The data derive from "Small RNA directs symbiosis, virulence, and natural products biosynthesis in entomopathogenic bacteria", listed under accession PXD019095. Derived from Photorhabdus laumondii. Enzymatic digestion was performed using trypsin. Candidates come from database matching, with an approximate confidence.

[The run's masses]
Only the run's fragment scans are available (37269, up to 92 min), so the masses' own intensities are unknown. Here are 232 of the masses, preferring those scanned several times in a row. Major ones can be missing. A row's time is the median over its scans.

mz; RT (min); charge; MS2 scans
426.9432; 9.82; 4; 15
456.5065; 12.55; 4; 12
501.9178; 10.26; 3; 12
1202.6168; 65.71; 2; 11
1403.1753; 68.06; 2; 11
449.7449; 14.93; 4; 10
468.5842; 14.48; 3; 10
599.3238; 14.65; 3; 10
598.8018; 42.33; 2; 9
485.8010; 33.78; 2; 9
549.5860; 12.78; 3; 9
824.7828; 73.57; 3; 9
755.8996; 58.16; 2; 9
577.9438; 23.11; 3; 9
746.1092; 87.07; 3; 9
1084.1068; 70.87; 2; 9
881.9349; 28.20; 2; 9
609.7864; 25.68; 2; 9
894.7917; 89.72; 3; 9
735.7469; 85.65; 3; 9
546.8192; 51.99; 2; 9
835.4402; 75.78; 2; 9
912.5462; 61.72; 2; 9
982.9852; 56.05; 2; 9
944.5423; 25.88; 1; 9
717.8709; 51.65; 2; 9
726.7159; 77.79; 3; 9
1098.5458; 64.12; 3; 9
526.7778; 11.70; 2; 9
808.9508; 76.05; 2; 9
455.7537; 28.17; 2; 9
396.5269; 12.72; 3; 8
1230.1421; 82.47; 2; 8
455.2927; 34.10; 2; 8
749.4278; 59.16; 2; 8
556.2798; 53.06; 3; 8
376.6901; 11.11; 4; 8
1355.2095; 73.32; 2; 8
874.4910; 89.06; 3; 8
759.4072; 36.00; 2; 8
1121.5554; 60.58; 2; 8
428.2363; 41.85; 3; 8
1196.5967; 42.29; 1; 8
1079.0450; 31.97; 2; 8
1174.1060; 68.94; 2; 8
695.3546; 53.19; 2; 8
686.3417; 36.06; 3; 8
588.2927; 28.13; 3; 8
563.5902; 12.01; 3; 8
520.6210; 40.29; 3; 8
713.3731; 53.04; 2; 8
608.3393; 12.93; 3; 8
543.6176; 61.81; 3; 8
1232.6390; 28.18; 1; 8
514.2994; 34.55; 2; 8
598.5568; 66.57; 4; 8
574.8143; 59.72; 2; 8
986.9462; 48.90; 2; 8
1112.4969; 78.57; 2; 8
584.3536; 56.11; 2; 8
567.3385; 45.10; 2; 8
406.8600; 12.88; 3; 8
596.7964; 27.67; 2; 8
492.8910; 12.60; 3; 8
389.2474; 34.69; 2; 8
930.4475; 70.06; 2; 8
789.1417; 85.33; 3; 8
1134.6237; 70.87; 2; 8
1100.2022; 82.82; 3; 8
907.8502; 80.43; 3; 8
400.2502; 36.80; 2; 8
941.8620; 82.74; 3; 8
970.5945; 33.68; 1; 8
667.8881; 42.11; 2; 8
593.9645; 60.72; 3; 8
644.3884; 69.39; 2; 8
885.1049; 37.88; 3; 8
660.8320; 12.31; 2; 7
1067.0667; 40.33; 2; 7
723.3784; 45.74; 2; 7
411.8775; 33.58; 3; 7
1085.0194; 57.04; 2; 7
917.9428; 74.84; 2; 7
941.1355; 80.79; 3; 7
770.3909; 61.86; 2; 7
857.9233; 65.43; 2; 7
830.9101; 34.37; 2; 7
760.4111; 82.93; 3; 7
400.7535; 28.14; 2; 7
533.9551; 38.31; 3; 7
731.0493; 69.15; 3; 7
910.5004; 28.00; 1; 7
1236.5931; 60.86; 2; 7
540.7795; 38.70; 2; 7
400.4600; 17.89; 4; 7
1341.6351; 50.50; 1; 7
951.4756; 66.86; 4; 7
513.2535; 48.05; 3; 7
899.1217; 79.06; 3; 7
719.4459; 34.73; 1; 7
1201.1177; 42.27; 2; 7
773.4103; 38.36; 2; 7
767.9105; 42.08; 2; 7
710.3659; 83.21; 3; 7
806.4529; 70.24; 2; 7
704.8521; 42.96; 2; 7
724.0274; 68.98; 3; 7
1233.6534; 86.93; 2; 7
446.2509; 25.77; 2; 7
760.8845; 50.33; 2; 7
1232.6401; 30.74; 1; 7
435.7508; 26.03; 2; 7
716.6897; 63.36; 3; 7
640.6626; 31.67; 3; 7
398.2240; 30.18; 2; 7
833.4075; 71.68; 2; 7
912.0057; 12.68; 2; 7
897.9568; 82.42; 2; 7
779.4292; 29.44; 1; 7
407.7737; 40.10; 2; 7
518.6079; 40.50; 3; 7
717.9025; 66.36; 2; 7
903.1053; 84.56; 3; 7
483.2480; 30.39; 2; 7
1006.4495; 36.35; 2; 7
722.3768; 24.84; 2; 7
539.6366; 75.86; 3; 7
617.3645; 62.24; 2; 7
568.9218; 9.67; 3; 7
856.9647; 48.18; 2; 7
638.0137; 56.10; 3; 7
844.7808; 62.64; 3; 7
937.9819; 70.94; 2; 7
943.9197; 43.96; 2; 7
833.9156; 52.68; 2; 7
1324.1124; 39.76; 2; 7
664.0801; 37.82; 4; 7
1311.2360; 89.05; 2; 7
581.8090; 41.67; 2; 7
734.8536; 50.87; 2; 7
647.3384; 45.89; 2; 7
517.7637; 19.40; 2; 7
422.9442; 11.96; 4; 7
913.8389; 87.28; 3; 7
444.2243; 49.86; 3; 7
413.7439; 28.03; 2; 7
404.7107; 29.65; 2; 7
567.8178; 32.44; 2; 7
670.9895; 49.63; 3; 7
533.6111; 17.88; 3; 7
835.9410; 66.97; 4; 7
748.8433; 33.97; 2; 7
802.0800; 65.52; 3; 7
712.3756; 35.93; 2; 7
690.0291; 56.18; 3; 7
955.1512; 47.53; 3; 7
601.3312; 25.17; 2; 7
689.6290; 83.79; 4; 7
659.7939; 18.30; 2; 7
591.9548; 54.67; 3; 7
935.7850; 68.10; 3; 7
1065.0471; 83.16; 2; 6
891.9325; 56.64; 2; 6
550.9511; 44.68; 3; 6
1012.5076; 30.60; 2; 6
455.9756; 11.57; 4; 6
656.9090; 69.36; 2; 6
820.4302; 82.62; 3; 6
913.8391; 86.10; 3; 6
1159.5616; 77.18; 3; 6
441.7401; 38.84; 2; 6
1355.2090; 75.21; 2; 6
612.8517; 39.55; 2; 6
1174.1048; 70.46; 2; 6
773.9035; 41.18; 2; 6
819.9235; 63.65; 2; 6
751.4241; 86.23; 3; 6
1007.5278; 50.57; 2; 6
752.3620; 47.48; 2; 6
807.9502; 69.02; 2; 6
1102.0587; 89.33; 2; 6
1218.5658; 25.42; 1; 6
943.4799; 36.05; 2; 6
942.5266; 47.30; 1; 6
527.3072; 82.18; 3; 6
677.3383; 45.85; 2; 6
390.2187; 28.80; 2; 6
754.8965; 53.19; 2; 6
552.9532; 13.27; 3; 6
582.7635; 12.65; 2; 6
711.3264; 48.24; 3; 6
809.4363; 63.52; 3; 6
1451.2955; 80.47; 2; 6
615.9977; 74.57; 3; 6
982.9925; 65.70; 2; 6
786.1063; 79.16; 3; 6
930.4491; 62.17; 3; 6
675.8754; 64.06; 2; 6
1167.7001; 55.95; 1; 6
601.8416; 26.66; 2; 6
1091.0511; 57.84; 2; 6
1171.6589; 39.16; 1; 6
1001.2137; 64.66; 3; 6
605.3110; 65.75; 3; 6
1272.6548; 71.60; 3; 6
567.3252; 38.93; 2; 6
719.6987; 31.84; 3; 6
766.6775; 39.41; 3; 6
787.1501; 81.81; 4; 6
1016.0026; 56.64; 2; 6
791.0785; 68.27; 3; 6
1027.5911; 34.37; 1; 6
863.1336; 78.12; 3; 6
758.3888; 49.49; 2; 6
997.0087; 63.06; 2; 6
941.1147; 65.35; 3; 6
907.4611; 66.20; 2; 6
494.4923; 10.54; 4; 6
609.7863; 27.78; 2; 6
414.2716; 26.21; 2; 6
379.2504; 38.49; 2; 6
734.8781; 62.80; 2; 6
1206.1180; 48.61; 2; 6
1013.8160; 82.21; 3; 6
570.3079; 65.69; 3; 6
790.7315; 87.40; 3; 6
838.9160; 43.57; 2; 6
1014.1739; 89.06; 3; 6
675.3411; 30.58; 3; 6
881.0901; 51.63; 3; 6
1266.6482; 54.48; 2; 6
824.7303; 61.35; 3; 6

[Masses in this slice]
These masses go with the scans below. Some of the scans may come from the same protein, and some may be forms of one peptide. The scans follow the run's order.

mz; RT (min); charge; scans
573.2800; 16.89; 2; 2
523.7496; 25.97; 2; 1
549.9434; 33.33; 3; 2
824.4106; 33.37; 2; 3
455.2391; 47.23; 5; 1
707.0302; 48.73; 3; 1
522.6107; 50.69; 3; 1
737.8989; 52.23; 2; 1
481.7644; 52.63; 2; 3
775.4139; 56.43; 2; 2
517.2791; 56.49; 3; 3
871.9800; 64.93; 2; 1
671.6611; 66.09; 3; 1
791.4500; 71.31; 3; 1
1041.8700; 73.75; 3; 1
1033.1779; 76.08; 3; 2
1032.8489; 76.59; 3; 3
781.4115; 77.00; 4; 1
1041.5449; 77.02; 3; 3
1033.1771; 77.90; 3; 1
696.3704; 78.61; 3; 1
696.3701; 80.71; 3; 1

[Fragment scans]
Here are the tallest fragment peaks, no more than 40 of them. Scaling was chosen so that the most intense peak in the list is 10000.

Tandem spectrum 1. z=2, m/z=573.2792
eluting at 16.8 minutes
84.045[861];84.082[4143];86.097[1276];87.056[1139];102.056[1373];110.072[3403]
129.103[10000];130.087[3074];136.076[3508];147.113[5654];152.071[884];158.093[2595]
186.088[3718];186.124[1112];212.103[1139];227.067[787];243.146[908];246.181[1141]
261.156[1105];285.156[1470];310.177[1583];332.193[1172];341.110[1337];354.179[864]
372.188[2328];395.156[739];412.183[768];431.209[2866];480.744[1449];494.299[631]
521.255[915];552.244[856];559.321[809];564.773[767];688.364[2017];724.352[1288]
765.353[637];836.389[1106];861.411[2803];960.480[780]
Identified fragments:
147.113	y1
310.177	y2
494.299	y4
724.352	y6
861.411	y7
431.209	y7++
960.480	y8
480.744	y8++
186.088	b2
285.156	b3
765.353	b7
836.389	b8
129.103	y1-H2O
130.087	y1-NH3
87.056	a1
158.093	a2
564.773	precursor-NH3++
84.082	K-NH3 immonium
86.097	L/I immonium
110.072	H immonium
136.076	Y immonium
Peptide call: NAVHDDLAYK
Probability correct: 0.90
Alternatives: nothing close
Protein: Hemin-degrading factor (GPY51_01925, A0A6L9JJ53)

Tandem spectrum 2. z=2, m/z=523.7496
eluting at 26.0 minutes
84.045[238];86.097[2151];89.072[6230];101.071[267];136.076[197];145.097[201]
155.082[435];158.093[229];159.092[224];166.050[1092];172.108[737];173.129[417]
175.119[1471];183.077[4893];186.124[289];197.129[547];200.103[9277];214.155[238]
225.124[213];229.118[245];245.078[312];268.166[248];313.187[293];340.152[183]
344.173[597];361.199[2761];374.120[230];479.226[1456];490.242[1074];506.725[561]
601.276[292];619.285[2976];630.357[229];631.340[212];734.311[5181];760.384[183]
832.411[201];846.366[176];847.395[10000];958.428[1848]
Identified fragments:
175.119	y1
361.199	y2
490.242	y3
619.285	y4
734.311	y5
847.395	y6
200.103	b2
313.187	b3
158.093	y1-NH3
344.173	y2-NH3
601.276	y4-H2O
958.428	y7-NH3
479.226	y7-H2O++
183.077	b2-NH3
172.108	a2
229.118	int LD
245.078	int DE
374.120	int DEE
84.045	E-H2O immonium
86.097	L/I immonium
101.071	Q immonium
159.092	W immonium
Peptide call: AQLDEEWR
Probability correct: 0.99
Alternatives: nothing close
Protein: Hemin-degrading factor (GPY51_01925, A0A6L9JJ53)

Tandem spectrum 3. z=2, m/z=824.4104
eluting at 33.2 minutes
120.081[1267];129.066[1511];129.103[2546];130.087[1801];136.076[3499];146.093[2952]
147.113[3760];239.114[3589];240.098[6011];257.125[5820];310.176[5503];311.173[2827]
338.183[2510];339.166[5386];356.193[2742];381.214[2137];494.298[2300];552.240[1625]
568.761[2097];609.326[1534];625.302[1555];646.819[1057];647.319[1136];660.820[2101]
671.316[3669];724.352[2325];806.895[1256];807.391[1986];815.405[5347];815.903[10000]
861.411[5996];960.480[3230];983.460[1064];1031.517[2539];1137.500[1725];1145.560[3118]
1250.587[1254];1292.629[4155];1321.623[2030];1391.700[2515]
Relative to scan 1, this peptide measures about 502.26 Da heavier. The peaks in common include that scan's y1, y2, y4, y6, y7 and y8.
Identified fragments:
147.113	y1
310.176	y2
381.214	y3
494.298	y4
609.326	y5
724.352	y6
861.411	y7
960.480	y8
1031.517	y9
1145.560	y10
1292.629	y11
646.819	y11++
1391.700	y12
257.125	b2
356.193	b3
129.103	y1-H2O
130.087	y1-NH3
239.114	b2-H2O
240.098	b2-NH3
338.183	b3-H2O
339.166	b3-NH3
671.316	b6-NH3
1137.500	b10-NH3
568.761	b10-H2O++
1250.587	b11-NH3
625.302	b11-H2O++
1321.623	b12-NH3
660.820	b12-H2O++
815.405	precursor-H2O++
815.903	precursor-NH3++
120.081	F immonium
136.076	Y immonium
647.319	y11++ isotope
Peptide call: QQVFNAVHDDLAYK
Probability correct: 0.99
Alternatives: nothing close
Protein: Hemin-degrading factor (GPY51_01925, A0A6L9JJ53)

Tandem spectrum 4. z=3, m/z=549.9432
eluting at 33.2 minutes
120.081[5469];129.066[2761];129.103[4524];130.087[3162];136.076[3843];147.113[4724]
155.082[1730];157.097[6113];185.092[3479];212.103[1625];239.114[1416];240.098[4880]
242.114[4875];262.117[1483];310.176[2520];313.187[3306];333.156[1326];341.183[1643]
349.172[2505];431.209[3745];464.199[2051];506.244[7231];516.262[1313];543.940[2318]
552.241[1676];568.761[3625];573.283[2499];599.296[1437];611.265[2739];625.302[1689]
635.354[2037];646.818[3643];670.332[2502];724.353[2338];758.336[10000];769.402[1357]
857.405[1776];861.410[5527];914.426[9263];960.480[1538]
Same neutral mass as scan 3, at another charge and at about the same time. Shared peaks include scan 3's y1, y2, y6, y7, y8 and y11++.
Identified fragments:
147.113	y1
310.176	y2
724.353	y6
861.410	y7
431.209	y7++
960.480	y8
516.262	y9++
573.283	y10++
646.818	y11++
129.103	y1-H2O
130.087	y1-NH3
239.114	b2-H2O
240.098	b2-NH3
599.296	b5-H2O
670.332	b6-H2O
769.402	b7-H2O
568.761	b10-H2O++
625.302	b11-H2O++
543.940	precursor-H2O+++
262.117	int FN
333.156	int FNA
120.081	F immonium
136.076	Y immonium
Peptide call: QQVFNAVHDDLAYK
Probability correct: 0.99
Alternatives: nothing close
Protein: Hemin-degrading factor (GPY51_01925, A0A6L9JJ53)
Probable second peptide in the scan: SPGVFFDSDK (2+), giving b2 185.092, b3 242.114, b4 341.183, y3 349.172, y4 464.199, y5 611.265, y6 758.336, y7 857.405, y8 914.426

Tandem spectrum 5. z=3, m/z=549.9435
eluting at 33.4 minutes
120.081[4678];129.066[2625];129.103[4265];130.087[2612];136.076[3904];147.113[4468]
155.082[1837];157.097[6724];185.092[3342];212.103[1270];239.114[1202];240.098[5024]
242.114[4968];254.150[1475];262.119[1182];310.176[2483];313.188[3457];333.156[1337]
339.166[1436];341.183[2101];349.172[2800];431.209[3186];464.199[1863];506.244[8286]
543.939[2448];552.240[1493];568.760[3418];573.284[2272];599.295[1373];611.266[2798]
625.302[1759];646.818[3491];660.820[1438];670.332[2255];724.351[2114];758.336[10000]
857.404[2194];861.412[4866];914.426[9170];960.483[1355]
The same precursor as scan 4 and at about the same time. The peaks in common include scan 4's y1, y2, y6, y7, y7++, y8, y10++ and y11++.
Identified fragments:
147.113	y1
310.176	y2
724.351	y6
861.412	y7
431.209	y7++
960.483	y8
573.284	y10++
646.818	y11++
129.103	y1-H2O
130.087	y1-NH3
239.114	b2-H2O
240.098	b2-NH3
339.166	b3-NH3
599.295	b5-H2O
670.332	b6-H2O
568.760	b10-H2O++
625.302	b11-H2O++
660.820	b12-H2O++
543.939	precursor-H2O+++
262.119	int FN
333.156	int FNA
120.081	F immonium
136.076	Y immonium
Peptide call: QQVFNAVHDDLAYK
Probability correct: 0.99
Alternatives: nothing close
Protein: Hemin-degrading factor (GPY51_01925, A0A6L9JJ53)
Probable second peptide in the scan: SPGVFFDSDK (2+), giving b2 185.092, b3 242.114, b4 341.183, y3 349.172, y4 464.199, y5 611.266, y6 758.336, y7 857.404, y8 914.426

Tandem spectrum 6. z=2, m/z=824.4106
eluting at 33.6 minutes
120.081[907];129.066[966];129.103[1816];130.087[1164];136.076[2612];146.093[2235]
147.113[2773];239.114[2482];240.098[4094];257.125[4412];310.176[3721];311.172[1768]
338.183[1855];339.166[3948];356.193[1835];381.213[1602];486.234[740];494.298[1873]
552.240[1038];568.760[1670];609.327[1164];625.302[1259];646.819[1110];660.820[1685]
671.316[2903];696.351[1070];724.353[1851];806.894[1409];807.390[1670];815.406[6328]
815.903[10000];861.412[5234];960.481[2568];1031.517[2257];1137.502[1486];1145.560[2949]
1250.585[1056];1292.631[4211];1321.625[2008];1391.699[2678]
The same precursor as scan 3 and at about the same time. Recurring here: scan 3's y6, y7, y8, y9, y10, y11, y11++ and y12.
Identified fragments:
147.113	y1
310.176	y2
381.213	y3
494.298	y4
609.327	y5
724.353	y6
861.412	y7
960.481	y8
1031.517	y9
1145.560	y10
1292.631	y11
646.819	y11++
1391.699	y12
696.351	y12++
257.125	b2
356.193	b3
129.103	y1-H2O
130.087	y1-NH3
239.114	b2-H2O
240.098	b2-NH3
338.183	b3-H2O
339.166	b3-NH3
486.234	b4-NH3
671.316	b6-NH3
1137.502	b10-NH3
568.760	b10-H2O++
1250.585	b11-NH3
625.302	b11-H2O++
1321.625	b12-NH3
660.820	b12-H2O++
815.406	precursor-H2O++
815.903	precursor-NH3++
120.081	F immonium
136.076	Y immonium
Peptide call: QQVFNAVHDDLAYK
Probability correct: 0.99
Alternatives: nothing close
Protein: Hemin-degrading factor (GPY51_01925, A0A6L9JJ53)

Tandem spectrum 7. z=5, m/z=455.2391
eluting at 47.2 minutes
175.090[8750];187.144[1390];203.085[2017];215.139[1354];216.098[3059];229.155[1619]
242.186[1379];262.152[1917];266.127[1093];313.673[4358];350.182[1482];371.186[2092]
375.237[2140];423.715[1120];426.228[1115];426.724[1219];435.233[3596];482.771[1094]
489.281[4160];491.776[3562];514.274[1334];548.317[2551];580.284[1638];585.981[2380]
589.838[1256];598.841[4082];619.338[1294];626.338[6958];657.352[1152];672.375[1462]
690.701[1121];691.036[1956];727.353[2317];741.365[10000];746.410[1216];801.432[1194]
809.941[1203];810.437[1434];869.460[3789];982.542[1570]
Identified fragments:
262.152	y2
375.237	y3
489.281	y4
626.338	y5
313.673	y5++
741.365	y6
371.186	y6++
869.460	y7
435.233	y7++
982.542	y8
491.776	y8++
548.317	y9++
598.841	y10++
672.375	y11++
809.941	y13++
585.981	y14+++
690.701	y17+++
203.085	b2
426.228	y7-H2O++
426.724	y7-NH3++
482.771	y8-H2O++
589.838	y10-H2O++
801.432	y13-NH3++
175.090	a2
187.144	int TL-CO
215.139	int TL
216.098	int TN
242.186	int LK
266.127	int HQ
691.036	y17+++ isotope
810.437	y13++ isotope
Peptide call: AMTNVHQFFTLLKN[Deamidated]HNLSR
Probability correct: 0.99
Alternatives: nothing close
Protein: Hemin-degrading factor (GPY51_01925, A0A6L9JJ53)

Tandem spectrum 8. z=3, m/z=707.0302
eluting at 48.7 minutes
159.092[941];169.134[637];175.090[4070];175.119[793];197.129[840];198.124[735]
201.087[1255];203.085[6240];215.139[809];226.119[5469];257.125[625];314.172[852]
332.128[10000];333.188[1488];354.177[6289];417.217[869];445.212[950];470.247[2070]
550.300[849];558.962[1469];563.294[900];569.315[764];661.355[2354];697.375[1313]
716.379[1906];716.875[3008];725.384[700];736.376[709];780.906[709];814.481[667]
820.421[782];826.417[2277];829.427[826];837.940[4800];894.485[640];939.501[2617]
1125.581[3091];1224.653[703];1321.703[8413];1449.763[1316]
Identified fragments:
175.119	y1
333.188	y3
470.247	y4
569.315	y5
697.375	y6
826.417	y7
939.501	y8
1125.581	y9
563.294	y9++
1224.653	y10
1321.703	y11
661.355	y11++
1449.763	y12
725.384	y12++
837.940	y14++
894.485	y15++
203.085	b2
332.128	b3
445.212	b4
716.379	y12-H2O++
716.875	y12-NH3++
780.906	y13-NH3++
829.427	y14-NH3++
175.090	a2
417.217	a4
169.134	int PV-CO
197.129	int PV
198.124	int PQ-CO
201.087	int AE
226.119	int PQ
257.125	int QQ
314.172	int AEL
354.177	int PQQ
550.300	int PQQPV
736.376	int PQQPVW
159.092	W immonium
Peptide call: MAELPQQPVWLEQVHGTR
Probability correct: 0.99
Alternatives: nothing close
Protein: Purine nucleoside phosphorylase (pgeF, A0A6L9JLJ6)

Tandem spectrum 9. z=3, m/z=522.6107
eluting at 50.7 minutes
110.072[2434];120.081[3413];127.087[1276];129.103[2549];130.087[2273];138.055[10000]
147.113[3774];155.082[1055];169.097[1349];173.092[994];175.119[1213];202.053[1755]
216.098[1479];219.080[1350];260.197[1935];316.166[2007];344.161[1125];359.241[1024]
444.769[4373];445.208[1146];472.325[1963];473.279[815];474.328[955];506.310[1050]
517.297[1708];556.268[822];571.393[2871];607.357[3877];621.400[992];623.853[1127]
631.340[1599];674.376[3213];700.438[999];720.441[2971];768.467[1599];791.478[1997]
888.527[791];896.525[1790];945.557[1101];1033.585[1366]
Identified fragments:
147.113	y1
260.197	y2
474.328	y4
621.400	y5
768.467	y6
896.525	y7
1033.585	y8
517.297	y8++
623.853	y10++
674.376	y11++
219.080	b2
129.103	y1-H2O
130.087	y1-NH3
155.082	b2-CH4SO
110.072	H immonium
120.081	F immonium
Peptide call: AM[Oxidation]TNVHQFFTLLK
Probability correct: 0.99
Alternatives: nothing close
Protein: Hemin-degrading factor (GPY51_01925, A0A6L9JJ53)

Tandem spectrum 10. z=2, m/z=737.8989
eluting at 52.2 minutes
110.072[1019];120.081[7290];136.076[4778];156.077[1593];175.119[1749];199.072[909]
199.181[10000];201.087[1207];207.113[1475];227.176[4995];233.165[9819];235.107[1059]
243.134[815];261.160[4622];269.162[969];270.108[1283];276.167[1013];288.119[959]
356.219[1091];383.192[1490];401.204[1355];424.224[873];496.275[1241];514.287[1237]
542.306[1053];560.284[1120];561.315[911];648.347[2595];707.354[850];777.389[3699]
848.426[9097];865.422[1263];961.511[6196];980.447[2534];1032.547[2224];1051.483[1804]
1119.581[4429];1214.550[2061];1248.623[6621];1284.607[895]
Identified fragments:
175.119	y1
276.167	y2
561.315	y4
648.347	y5
777.389	y6
848.426	y7
961.511	y8
1032.547	y9
1119.581	y10
1248.623	y11
227.176	b2
356.219	b3
514.287	b5
496.275	b5-H2O
199.181	a2
201.087	int AE
243.134	int IE
270.108	int ESA-H2O
288.119	int ESA
401.204	int IESA
Peptide call: LIESAIAESWVTR
Probability correct: 0.99
Alternatives: nothing close
Protein: Hemin-degrading factor (GPY51_01925, A0A6L9JJ53)

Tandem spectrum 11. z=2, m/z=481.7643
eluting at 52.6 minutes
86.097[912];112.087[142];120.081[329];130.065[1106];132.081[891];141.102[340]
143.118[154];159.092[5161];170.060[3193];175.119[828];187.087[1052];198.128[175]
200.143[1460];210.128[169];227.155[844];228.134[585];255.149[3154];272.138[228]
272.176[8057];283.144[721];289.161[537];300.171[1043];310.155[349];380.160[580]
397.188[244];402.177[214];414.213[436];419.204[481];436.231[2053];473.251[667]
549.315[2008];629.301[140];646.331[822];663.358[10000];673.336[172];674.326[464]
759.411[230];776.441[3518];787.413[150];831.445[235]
Identified fragments:
175.119	y1
289.161	y2
436.231	y3
549.315	y4
663.358	y5
776.441	y6
300.171	b2
414.213	b3
272.138	y2-NH3
419.204	y3-NH3
646.331	y5-NH3
759.411	y6-NH3
397.188	b3-NH3
272.176	a2
473.251	precursor-NH3++
200.143	int IN-CO
228.134	int IN
86.097	L/I immonium
112.087	R-NH3 immonium
120.081	F immonium
159.092	W immonium
Peptide call: WINIFNR
Probability correct: 0.99
Alternatives: nothing close
Protein: Hemin-degrading factor (GPY51_01925, A0A6L9JJ53)

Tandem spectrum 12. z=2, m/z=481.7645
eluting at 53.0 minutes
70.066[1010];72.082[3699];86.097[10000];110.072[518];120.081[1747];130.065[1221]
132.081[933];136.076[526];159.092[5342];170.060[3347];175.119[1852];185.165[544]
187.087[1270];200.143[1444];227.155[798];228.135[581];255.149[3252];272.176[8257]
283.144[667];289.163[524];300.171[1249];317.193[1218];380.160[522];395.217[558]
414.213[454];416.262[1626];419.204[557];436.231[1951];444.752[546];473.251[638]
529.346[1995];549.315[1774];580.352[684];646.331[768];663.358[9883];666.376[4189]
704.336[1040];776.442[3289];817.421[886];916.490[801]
Same precursor as scan 11 and at about the same time. Recurring here: scan 11's b2, b3, y1, y2, y3, y4, y5 and y6.
Identified fragments:
175.119	y1
289.163	y2
436.231	y3
549.315	y4
663.358	y5
776.442	y6
300.171	b2
414.213	b3
419.204	y3-NH3
646.331	y5-NH3
272.176	a2
473.251	precursor-NH3++
200.143	int IN-CO
228.135	int IN
86.097	L/I immonium
120.081	F immonium
159.092	W immonium
Peptide call: WINIFNR
Probability correct: 0.99
Alternatives: nothing close
Protein: Hemin-degrading factor (GPY51_01925, A0A6L9JJ53)

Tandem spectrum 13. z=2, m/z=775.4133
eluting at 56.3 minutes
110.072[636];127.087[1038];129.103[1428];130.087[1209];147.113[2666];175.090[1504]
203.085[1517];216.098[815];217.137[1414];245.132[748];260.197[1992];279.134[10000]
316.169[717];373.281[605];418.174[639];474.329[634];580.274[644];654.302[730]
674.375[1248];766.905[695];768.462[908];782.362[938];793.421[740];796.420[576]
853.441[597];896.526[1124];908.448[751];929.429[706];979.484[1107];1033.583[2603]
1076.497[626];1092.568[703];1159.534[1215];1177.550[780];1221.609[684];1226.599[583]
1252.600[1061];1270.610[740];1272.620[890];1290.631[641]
Against scan 9, this peptide measures about 16.00 Da lighter. The peaks in common include that scan's y1, y2, y4, y6, y7, y8 and y11++. Moved by the same mass: that scan's b2 to 203.085.
Identified fragments:
147.113	y1
260.197	y2
373.281	y3
474.329	y4
768.462	y6
896.526	y7
1033.583	y8
674.375	y11++
203.085	b2
418.174	b4
654.302	b6
782.362	b7
929.429	b8
1076.497	b9
1177.550	b10
1290.631	b11
129.103	y1-H2O
130.087	y1-NH3
1159.534	b10-H2O
580.274	b10-H2O++
1272.620	b11-H2O
175.090	a2
766.905	precursor-NH3++
216.098	int TN
110.072	H immonium
Peptide call: AMTNVHQFFTLLK
Probability correct: 0.99
Alternatives: nothing close
Protein: Hemin-degrading factor (GPY51_01925, A0A6L9JJ53)

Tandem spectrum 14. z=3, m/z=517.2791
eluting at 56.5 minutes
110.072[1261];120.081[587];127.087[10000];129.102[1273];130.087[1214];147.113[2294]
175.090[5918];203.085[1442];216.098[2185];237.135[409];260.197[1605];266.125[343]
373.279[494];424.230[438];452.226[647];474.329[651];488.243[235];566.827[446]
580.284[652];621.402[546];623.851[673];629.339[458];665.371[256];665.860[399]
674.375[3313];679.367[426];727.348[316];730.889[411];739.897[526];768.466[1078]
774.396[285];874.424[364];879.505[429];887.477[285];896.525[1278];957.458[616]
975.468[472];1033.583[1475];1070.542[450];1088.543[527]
Same neutral mass as scan 13, in a different charge state and at about the same time. The peaks in common include that scan's y1, y2, y3, y4, y6, y7, y8 and y11++.
Identified fragments:
147.113	y1
260.197	y2
373.279	y3
474.329	y4
621.402	y5
768.466	y6
896.525	y7
1033.583	y8
566.827	y9++
623.851	y10++
674.375	y11++
739.897	y12++
203.085	b2
129.102	y1-H2O
130.087	y1-NH3
879.505	y7-NH3
665.371	y11-H2O++
665.860	y11-NH3++
730.889	y12-H2O++
175.090	a2
216.098	int TN
237.135	int VH
266.125	int HQ
452.226	int TNVH
110.072	H immonium
120.081	F immonium
Peptide call: AMTNVHQFFTLLK
Probability correct: 0.99
Alternatives: nothing close
Protein: Hemin-degrading factor (GPY51_01925, A0A6L9JJ53)

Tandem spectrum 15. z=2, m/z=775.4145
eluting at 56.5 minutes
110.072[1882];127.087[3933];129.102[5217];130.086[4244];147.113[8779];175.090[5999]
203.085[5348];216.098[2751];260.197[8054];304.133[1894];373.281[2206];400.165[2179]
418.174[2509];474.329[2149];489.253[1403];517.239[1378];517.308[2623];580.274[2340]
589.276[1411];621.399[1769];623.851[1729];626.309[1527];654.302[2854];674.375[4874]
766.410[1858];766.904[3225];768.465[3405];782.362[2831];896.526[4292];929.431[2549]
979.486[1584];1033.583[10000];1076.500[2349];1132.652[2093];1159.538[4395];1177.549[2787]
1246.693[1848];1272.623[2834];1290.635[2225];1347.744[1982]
Same neutral mass as scan 14, in a different charge state and at about the same time. The peaks in common include that scan's y3, y4, y5, y6, y7, y8, y10++ and y11++.
Identified fragments:
147.113	y1
260.197	y2
373.281	y3
474.329	y4
621.399	y5
768.465	y6
896.526	y7
1033.583	y8
1132.652	y9
1246.693	y10
623.851	y10++
1347.744	y11
674.375	y11++
203.085	b2
304.133	b3
418.174	b4
654.302	b6
782.362	b7
929.431	b8
1076.500	b9
1177.549	b10
589.276	b10++
1290.635	b11
129.102	y1-H2O
130.086	y1-NH3
400.165	b4-H2O
1159.538	b10-H2O
580.274	b10-H2O++
1272.623	b11-H2O
175.090	a2
626.309	a6
766.410	precursor-H2O++
766.904	precursor-NH3++
216.098	int TN
110.072	H immonium
Peptide call: AMTNVHQFFTLLK
Probability correct: 0.99
Alternatives: nothing close
Protein: Hemin-degrading factor (GPY51_01925, A0A6L9JJ53)

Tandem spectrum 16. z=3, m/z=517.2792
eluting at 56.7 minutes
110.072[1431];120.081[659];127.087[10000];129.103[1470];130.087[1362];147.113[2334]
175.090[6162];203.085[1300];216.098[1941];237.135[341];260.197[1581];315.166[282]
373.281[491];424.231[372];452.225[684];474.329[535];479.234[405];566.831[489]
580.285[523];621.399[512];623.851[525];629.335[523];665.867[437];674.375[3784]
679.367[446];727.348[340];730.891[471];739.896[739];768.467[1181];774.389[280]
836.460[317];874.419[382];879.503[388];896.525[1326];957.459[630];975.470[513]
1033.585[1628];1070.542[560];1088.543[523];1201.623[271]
The same precursor as scan 14 and at about the same time. Shared peaks include scan 14's y5, y6, y7, y8, y9++, y10++, y11++ and y12++.
Identified fragments:
147.113	y1
260.197	y2
373.281	y3
474.329	y4
621.399	y5
768.467	y6
896.525	y7
1033.585	y8
566.831	y9++
623.851	y10++
674.375	y11++
739.896	y12++
203.085	b2
129.103	y1-H2O
130.087	y1-NH3
879.503	y7-NH3
665.867	y11-NH3++
730.891	y12-H2O++
175.090	a2
216.098	int TN
237.135	int VH
315.166	int TNV
452.225	int TNVH
479.234	int NVHQ
110.072	H immonium
120.081	F immonium
Peptide call: AMTNVHQFFTLLK
Probability correct: 0.99
Alternatives: nothing close
Protein: Hemin-degrading factor (GPY51_01925, A0A6L9JJ53)

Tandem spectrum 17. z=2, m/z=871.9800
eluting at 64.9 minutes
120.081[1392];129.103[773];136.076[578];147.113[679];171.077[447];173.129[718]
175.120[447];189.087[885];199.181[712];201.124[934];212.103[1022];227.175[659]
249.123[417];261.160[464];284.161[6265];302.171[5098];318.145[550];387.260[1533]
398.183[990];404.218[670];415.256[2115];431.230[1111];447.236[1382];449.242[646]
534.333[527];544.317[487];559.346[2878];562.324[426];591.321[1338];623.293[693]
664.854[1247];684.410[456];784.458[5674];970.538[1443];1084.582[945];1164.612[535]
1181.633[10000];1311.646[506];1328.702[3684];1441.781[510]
Identified fragments:
147.113	y1
559.346	y5
784.458	y7
970.538	y8
1084.582	y9
1181.633	y10
591.321	y10++
1328.702	y11
664.854	y11++
1441.781	y12
189.087	b2
302.171	b3
415.256	b4
562.324	b5
129.103	y1-H2O
1164.612	y10-NH3
171.077	b2-H2O
284.161	b3-H2O
544.317	b5-H2O
387.260	a4
534.333	a5
173.129	int SL-CO
199.181	int LI-CO
201.124	int SL
212.103	int PN
227.175	int LI
261.160	int IF
398.183	int PNW
623.293	int PNWPQ
120.081	F immonium
Peptide call: TSLIFPNWPQPTTIK
Probability correct: 0.99
Alternatives: nothing close
Protein: Purine nucleoside phosphorylase (pgeF, A0A6L9JLJ6)

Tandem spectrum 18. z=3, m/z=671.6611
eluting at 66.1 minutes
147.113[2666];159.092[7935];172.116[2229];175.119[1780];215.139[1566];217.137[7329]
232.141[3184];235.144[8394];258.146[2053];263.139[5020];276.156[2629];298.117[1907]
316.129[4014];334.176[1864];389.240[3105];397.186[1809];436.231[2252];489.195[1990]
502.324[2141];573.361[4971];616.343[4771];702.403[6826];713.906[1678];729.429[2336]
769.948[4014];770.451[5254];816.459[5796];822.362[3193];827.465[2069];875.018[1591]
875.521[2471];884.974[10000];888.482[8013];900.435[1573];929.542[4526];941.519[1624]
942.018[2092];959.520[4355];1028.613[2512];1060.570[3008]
Identified fragments:
147.113	y1
276.156	y2
389.240	y3
502.324	y4
573.361	y5
702.403	y6
888.482	y7
959.520	y8
1060.570	y9
263.139	b2
334.176	b3
822.362	b8
258.146	y2-H2O
436.231	y7-NH3++
235.144	a2
298.117	int WE-H2O
316.129	int WE
159.092	W immonium
Peptide call: VYATGNTDMTAWEALIEK
Probability correct: 0.99
Alternatives: nothing close
Protein: Hemin-degrading factor (GPY51_01925, A0A6L9JJ53)

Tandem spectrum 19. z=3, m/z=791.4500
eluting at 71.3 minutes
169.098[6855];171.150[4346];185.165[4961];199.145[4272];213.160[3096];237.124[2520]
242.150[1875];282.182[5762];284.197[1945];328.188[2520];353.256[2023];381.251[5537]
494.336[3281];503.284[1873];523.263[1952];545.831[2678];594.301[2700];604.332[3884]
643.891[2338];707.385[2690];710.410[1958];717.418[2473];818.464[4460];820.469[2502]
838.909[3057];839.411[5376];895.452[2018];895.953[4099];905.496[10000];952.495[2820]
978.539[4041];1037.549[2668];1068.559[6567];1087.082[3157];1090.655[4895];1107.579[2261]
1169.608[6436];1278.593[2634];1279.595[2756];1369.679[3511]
Identified fragments:
503.284	y4
604.332	y5
717.418	y6
818.464	y7
905.496	y8
1068.559	y9
1169.608	y10
169.098	b2
282.182	b3
381.251	b4
494.336	b5
1090.655	b10
545.831	b10++
643.891	b12-H2O++
353.256	a4
185.165	int LV-CO
213.160	int LV
284.197	int ALV
Peptide call: PALVIKPIEEITYSTLTNELK
Probability correct: 0.99
Alternatives: nothing close
Protein: Hemin-degrading factor (GPY51_01925, A0A6L9JJ53)

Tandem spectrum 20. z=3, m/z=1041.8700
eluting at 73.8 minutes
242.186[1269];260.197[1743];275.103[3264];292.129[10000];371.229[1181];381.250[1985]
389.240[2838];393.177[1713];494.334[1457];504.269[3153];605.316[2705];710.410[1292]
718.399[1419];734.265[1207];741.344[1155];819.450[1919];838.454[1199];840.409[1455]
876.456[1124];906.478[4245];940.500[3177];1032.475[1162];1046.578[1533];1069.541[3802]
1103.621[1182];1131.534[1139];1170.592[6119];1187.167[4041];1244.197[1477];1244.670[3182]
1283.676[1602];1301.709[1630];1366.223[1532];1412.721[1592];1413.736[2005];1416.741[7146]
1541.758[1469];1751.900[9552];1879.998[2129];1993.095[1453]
Identified fragments:
260.197	y2
389.240	y3
504.269	y4
605.316	y5
718.399	y6
819.450	y7
906.478	y8
1069.541	y9
1170.592	y10
1283.676	y11
1412.721	y12
1541.758	y13
1751.900	y15
876.456	y15++
1879.998	y16
940.500	y16++
1993.095	y17
1046.578	y18++
1187.167	y21++
1244.197	y22++
1301.709	y23++
1366.223	y24++
1416.741	y25++
292.129	b2
393.177	b3
1032.475	b9
1131.534	b10
242.186	y2-H2O
371.229	y3-H2O
275.103	b2-NH3
734.265	b6-NH3
381.250	int PALV
494.334	int PALVI
1413.736	y12 isotope
Peptide call: YQTEDNPALVIKPIEEITYSTLTN[Deamidated]ELK
Probability correct: 0.99
Alternatives: nothing close
Protein: Hemin-degrading factor (GPY51_01925, A0A6L9JJ53)

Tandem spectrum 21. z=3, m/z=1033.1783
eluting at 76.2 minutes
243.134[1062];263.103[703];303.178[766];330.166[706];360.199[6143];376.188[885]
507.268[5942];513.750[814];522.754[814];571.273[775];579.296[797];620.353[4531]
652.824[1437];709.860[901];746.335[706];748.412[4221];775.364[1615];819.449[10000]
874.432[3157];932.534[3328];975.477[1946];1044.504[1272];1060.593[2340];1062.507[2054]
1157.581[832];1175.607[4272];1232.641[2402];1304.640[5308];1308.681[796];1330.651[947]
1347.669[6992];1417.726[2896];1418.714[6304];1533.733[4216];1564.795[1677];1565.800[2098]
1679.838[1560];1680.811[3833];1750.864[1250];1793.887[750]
Identified fragments:
303.178	y2
360.199	y3
507.268	y4
620.353	y5
748.412	y6
819.449	y7
932.534	y8
1060.593	y9
1232.641	y11
1347.669	y12
1418.714	y13
709.860	y13++
1533.733	y14
1680.811	y15
1793.887	y16
571.273	b5
775.364	b7
874.432	b8
975.477	b9
1062.507	b10
1175.607	b11
1304.640	b12
652.824	b12++
1417.726	b13
1564.795	b14
1750.864	b16
1330.651	y12-NH3
1044.504	b10-H2O
522.754	b10-H2O++
1157.581	b11-H2O
579.296	b11-H2O++
243.134	int LE
263.103	int FD
330.166	int SLE
376.188	int LFD
1565.800	b14 isotope
Peptide call: KPTEDGFVTSLELFDAN[Deamidated]GDQIAQLFGQR
Probability correct: 0.98
Alternatives: nothing close
Protein: Hemin-degrading factor (GPY51_01925, A0A6L9JJ53)

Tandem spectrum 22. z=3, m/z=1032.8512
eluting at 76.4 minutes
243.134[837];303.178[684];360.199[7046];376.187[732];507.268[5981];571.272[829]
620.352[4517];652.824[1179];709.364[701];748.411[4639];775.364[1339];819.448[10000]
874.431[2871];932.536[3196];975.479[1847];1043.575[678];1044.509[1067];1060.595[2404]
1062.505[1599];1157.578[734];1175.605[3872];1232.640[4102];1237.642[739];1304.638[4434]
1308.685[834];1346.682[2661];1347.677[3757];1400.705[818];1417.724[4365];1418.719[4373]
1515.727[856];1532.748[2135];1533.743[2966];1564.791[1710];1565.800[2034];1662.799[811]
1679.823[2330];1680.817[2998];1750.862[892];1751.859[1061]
Compared with scan 21, this peptide measures about 0.98 Da lighter. The peaks in common include that scan's y3, y4, y5, y6, y7, y8, y9 and y11. Moved by the same mass: that scan's y12 to 1346.682, y14 to 1532.748.
Identified fragments:
303.178	y2
360.199	y3
507.268	y4
620.352	y5
748.411	y6
819.448	y7
932.536	y8
1060.595	y9
1232.640	y11
1346.682	y12
1532.748	y14
571.272	b5
775.364	b7
874.431	b8
975.479	b9
1062.505	b10
1175.605	b11
1304.638	b12
652.824	b12++
1417.724	b13
709.364	b13++
1564.791	b14
1679.823	b15
1750.862	b16
1515.727	y14-NH3
1044.509	b10-H2O
1157.578	b11-H2O
1400.705	b13-NH3
1662.799	b15-NH3
243.134	int LE
376.187	int LFD
1347.677	y12 isotope
1418.719	b13 isotope
1533.743	y14 isotope
1565.800	b14 isotope
1680.817	b15 isotope
1751.859	b16 isotope
Peptide call: KPTEDGFVTSLELFDANGDQIAQLFGQR
Probability correct: 0.99
Alternatives: nothing close
Protein: Hemin-degrading factor (GPY51_01925, A0A6L9JJ53)

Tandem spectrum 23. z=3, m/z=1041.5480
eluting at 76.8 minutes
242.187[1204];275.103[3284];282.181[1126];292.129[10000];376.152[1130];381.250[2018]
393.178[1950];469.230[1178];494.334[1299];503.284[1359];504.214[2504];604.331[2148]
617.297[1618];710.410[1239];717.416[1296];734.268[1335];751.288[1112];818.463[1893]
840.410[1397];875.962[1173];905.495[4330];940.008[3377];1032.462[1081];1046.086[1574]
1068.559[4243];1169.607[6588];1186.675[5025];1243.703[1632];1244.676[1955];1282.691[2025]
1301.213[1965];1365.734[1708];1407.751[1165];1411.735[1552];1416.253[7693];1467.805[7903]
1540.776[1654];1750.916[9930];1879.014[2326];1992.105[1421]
Compared with scan 20, the neutral mass is about 0.97 Da lighter. Recurring here: scan 20's b2, b3 and b9. Moved by the same mass: that scan's y6 to 717.416, y8 to 905.495, y9 to 1068.559, y10 to 1169.607, y11 to 1282.691.
Identified fragments:
503.284	y4
604.331	y5
717.416	y6
818.463	y7
905.495	y8
1068.559	y9
1169.607	y10
1282.691	y11
1411.735	y12
1540.776	y13
1750.916	y15
875.962	y15++
1879.014	y16
940.008	y16++
1992.105	y17
1046.086	y18++
1186.675	y21++
1243.703	y22++
1301.213	y23++
1365.734	y24++
1416.253	y25++
292.129	b2
393.178	b3
751.288	b6
1032.462	b9
242.187	y2-H2O
1407.751	y25-NH3++
275.103	b2-NH3
376.152	b3-NH3
504.214	b4-H2O
734.268	b6-NH3
282.181	int PAL
381.250	int PALV
469.230	int PIEE
494.334	int PALVI
Peptide call: YQTEDNPALVIKPIEEITYSTLTNELK
Probability correct: 0.99
Alternatives: nothing close
Protein: Hemin-degrading factor (GPY51_01925, A0A6L9JJ53)

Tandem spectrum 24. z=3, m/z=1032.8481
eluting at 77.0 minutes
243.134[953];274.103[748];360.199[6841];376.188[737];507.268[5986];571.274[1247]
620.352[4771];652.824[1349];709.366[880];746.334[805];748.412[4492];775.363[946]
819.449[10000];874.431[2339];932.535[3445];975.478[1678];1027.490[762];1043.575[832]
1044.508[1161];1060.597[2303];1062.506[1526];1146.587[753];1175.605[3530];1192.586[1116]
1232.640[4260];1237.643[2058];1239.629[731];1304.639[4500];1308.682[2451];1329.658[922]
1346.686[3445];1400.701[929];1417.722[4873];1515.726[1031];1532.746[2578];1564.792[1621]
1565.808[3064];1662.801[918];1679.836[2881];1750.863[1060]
The same precursor as scan 22. Recurring here: that scan's y5, y6, y7, y8, y9, y11, y12 and y14.
Identified fragments:
360.199	y3
507.268	y4
620.352	y5
748.412	y6
819.449	y7
932.535	y8
1060.597	y9
1232.640	y11
1346.686	y12
1532.746	y14
571.274	b5
775.363	b7
874.431	b8
975.478	b9
1062.506	b10
1175.605	b11
1304.639	b12
652.824	b12++
1417.722	b13
709.366	b13++
1564.792	b14
1750.863	b16
1329.658	y12-NH3
1515.726	y14-NH3
1044.508	b10-H2O
1400.701	b13-NH3
1662.801	b15-NH3
243.134	int LE
376.188	int LFD
Peptide call: KPTEDGFVTSLELFDANGDQIAQLFGQR
Probability correct: 0.99
Alternatives: nothing close
Protein: Hemin-degrading factor (GPY51_01925, A0A6L9JJ53)

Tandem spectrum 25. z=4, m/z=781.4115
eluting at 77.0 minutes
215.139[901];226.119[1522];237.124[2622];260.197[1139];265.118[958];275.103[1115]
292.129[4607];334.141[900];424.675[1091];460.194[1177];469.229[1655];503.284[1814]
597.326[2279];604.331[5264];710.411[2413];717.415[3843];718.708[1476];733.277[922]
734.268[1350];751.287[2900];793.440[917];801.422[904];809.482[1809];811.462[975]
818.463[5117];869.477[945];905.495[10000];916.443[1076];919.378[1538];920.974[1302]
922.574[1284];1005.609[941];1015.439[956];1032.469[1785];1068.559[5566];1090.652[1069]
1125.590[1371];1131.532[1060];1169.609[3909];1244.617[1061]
Same neutral mass as scan 23, in a different charge state and at about the same time. Recurring here: that scan's b9, y4, y5, y6, y7, y8, y9 and y10.
Identified fragments:
260.197	y2
503.284	y4
604.331	y5
717.415	y6
818.463	y7
905.495	y8
1068.559	y9
1169.609	y10
292.129	b2
751.287	b6
919.378	b8
1032.469	b9
1131.532	b10
1244.617	b11
920.974	b16++
275.103	b2-NH3
733.277	b6-H2O
734.268	b6-NH3
1015.439	b9-NH3
215.139	int IT
237.124	int TY-CO
265.118	int TY
469.229	int PIEE
Peptide call: YQTEDNPALVIKPIEEITYSTLTNELK
Probability correct: 0.99
Alternatives: nothing close
Protein: Hemin-degrading factor (GPY51_01925, A0A6L9JJ53)

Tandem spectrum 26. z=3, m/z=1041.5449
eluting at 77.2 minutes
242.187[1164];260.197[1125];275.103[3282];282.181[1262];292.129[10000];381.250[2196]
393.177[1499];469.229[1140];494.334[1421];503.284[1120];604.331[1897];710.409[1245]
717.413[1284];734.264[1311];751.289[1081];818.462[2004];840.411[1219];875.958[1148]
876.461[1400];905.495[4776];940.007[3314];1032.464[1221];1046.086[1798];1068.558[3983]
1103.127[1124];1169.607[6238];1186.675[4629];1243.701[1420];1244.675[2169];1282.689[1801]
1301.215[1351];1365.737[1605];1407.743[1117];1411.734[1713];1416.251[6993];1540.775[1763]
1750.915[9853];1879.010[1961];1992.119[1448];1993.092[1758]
The same neutral mass as scan 25, in a different charge state and at about the same time. Shared peaks include scan 25's y2, y4, y5, y6, y7, y8, y9 and y10.
Identified fragments:
260.197	y2
503.284	y4
604.331	y5
717.413	y6
818.462	y7
905.495	y8
1068.558	y9
1169.607	y10
1282.689	y11
1411.734	y12
1540.775	y13
1750.915	y15
875.958	y15++
1879.010	y16
940.007	y16++
1046.086	y18++
1186.675	y21++
1243.701	y22++
1301.215	y23++
1365.737	y24++
1416.251	y25++
292.129	b2
393.177	b3
751.289	b6
1032.464	b9
242.187	y2-H2O
1407.743	y25-NH3++
275.103	b2-NH3
734.264	b6-NH3
282.181	int PAL
381.250	int PALV
469.229	int PIEE
494.334	int PALVI
876.461	y15++ isotope
Peptide call: YQTEDNPALVIKPIEEITYSTLTNELK
Probability correct: 0.99
Alternatives: nothing close
Protein: Hemin-degrading factor (GPY51_01925, A0A6L9JJ53)

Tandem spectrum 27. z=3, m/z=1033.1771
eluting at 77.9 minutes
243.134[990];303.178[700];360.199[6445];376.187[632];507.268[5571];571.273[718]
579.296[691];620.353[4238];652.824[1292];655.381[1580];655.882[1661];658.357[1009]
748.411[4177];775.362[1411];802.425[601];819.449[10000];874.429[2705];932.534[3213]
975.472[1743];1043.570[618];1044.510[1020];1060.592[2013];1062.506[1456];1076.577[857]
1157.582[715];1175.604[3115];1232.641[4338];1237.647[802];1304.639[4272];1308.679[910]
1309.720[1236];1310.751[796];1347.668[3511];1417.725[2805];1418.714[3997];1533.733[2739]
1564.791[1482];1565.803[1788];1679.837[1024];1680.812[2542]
The same precursor as scan 21, but 2 min later. Recurring here: scan 21's y7, y8, y9, y11, y12, y13, y14 and y15.
Identified fragments:
303.178	y2
360.199	y3
507.268	y4
620.353	y5
748.411	y6
819.449	y7
932.534	y8
1060.592	y9
1232.641	y11
1347.668	y12
1418.714	y13
1533.733	y14
1680.812	y15
571.273	b5
775.362	b7
874.429	b8
975.472	b9
1062.506	b10
1175.604	b11
1304.639	b12
652.824	b12++
1417.725	b13
1564.791	b14
802.425	y7-NH3
1043.570	y9-NH3
1044.510	b10-H2O
1157.582	b11-H2O
579.296	b11-H2O++
243.134	int LE
376.187	int LFD
1565.803	b14 isotope
Peptide call: KPTEDGFVTSLELFDAN[Deamidated]GDQIAQLFGQR
Probability correct: 0.99
Alternatives: nothing close
Protein: Hemin-degrading factor (GPY51_01925, A0A6L9JJ53)

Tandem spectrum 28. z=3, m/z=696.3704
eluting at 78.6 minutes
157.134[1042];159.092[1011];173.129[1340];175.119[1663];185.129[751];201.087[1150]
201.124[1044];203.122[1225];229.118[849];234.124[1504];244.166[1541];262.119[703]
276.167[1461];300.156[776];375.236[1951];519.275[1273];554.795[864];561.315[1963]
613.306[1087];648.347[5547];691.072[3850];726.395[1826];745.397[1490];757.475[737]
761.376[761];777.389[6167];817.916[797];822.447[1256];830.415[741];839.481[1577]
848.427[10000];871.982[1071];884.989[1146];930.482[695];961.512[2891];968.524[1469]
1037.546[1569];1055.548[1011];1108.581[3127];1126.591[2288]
Compared with scan 10, this peptide measures about 612.31 Da heavier. Recurring here: scan 10's y1, y2, y4, y5, y6, y7 and y8. Shifted by that mass: that scan's b2 to 839.481 (b7 here), b3 to 968.524 (b8 here), b5 to 1126.591 (b10 here).
Identified fragments:
175.119	y1
276.167	y2
375.236	y3
561.315	y4
648.347	y5
777.389	y6
848.427	y7
961.512	y8
262.119	b2
613.306	b5
726.395	b6
839.481	b7
968.524	b8
1055.548	b9
1126.591	b10
830.415	y7-H2O
822.447	b7-NH3
1037.546	b9-H2O
519.275	b9-H2O++
1108.581	b10-H2O
554.795	b10-H2O++
234.124	a2
157.134	int AI-CO
173.129	int VT-CO
185.129	int AI
201.087	int AE
201.124	int VT
159.092	W immonium
Peptide call: NFTLHLIESAIAESWVTR
Probability correct: 0.99
Alternatives: nothing close
Protein: Hemin-degrading factor (GPY51_01925, A0A6L9JJ53)

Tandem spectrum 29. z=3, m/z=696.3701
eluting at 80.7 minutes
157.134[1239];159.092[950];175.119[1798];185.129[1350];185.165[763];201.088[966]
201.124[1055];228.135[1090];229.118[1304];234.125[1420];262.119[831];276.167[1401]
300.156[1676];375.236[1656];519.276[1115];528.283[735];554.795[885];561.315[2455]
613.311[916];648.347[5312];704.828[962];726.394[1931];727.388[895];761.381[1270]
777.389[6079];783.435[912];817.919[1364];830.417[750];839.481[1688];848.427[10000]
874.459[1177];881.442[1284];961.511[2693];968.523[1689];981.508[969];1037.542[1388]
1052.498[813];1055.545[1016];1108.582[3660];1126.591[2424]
Same precursor as scan 28, but 2 min later. Shared peaks include that scan's y1, y2, y3, y4, y5, y6, y7 and y8.
Identified fragments:
175.119	y1
276.167	y2
375.236	y3
561.315	y4
648.347	y5
777.389	y6
848.427	y7
961.511	y8
262.119	b2
613.311	b5
726.394	b6
839.481	b7
968.523	b8
1055.545	b9
528.283	b9++
1126.591	b10
830.417	y7-H2O
1037.542	b9-H2O
519.276	b9-H2O++
1108.582	b10-H2O
554.795	b10-H2O++
234.125	a2
157.134	int AI-CO
185.129	int AI
201.088	int AE
201.124	int VT
159.092	W immonium
727.388	b6 isotope
Peptide call: NFTLHLIESAIAESWVTR
Probability correct: 0.99
Alternatives: nothing close
Protein: Hemin-degrading factor (GPY51_01925, A0A6L9JJ53)

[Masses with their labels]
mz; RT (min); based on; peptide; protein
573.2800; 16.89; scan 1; NAVHDDLAYK; Hemin-degrading factor (A0A6L9JJ53)
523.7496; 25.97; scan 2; AQLDEEWR; Hemin-degrading factor (A0A6L9JJ53)
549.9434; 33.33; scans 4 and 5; QQVFNAVHDDLAYK; Hemin-degrading factor (A0A6L9JJ53)
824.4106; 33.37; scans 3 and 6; QQVFNAVHDDLAYK; Hemin-degrading factor (A0A6L9JJ53)
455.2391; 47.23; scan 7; AMTNVHQFFTLLKN[Deamidated]HNLSR; Hemin-degrading factor (A0A6L9JJ53)
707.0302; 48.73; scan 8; MAELPQQPVWLEQVHGTR; pgeF
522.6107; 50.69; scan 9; AM[Oxidation]TNVHQFFTLLK; Hemin-degrading factor (A0A6L9JJ53)
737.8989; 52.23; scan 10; LIESAIAESWVTR; Hemin-degrading factor (A0A6L9JJ53)
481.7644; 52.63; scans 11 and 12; WINIFNR; Hemin-degrading factor (A0A6L9JJ53)
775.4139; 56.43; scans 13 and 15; AMTNVHQFFTLLK; Hemin-degrading factor (A0A6L9JJ53)
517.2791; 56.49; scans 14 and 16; AMTNVHQFFTLLK; Hemin-degrading factor (A0A6L9JJ53)
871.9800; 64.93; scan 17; TSLIFPNWPQPTTIK; pgeF
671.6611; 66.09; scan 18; VYATGNTDMTAWEALIEK; Hemin-degrading factor (A0A6L9JJ53)
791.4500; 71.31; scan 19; PALVIKPIEEITYSTLTNELK; Hemin-degrading factor (A0A6L9JJ53)
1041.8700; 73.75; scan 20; YQTEDNPALVIKPIEEITYSTLTN[Deamidated]ELK; Hemin-degrading factor (A0A6L9JJ53)
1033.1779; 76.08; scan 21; KPTEDGFVTSLELFDAN[Deamidated]GDQIAQLFGQR; Hemin-degrading factor (A0A6L9JJ53)
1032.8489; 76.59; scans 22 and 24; KPTEDGFVTSLELFDANGDQIAQLFGQR; Hemin-degrading factor (A0A6L9JJ53)
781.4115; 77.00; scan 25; YQTEDNPALVIKPIEEITYSTLTNELK; Hemin-degrading factor (A0A6L9JJ53)
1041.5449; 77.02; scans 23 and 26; YQTEDNPALVIKPIEEITYSTLTNELK; Hemin-degrading factor (A0A6L9JJ53)
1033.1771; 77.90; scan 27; KPTEDGFVTSLELFDAN[Deamidated]GDQIAQLFGQR; Hemin-degrading factor (A0A6L9JJ53)
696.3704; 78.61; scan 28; NFTLHLIESAIAESWVTR; Hemin-degrading factor (A0A6L9JJ53)
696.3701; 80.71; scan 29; NFTLHLIESAIAESWVTR; Hemin-degrading factor (A0A6L9JJ53)

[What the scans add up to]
- Scans 1, 2, 3, 4, 5, 6, 7, 9, 10, 11, 12, 13, 14, 15, 16, 18, 19, 20, 21, 22, 23, 24, 25, 26, 27, 28 and 29: 12 peptides of Hemin-degrading factor (GPY51_01925, A0A6L9JJ53). These scans cover residues 139-224 and 276-328 of its 357 residues.
- Scans 8 and 17: 2 peptides of Purine nucleoside phosphorylase (pgeF, A0A6L9JLJ6). These scans cover residues 2-16 and 57-74 of its 243 residues.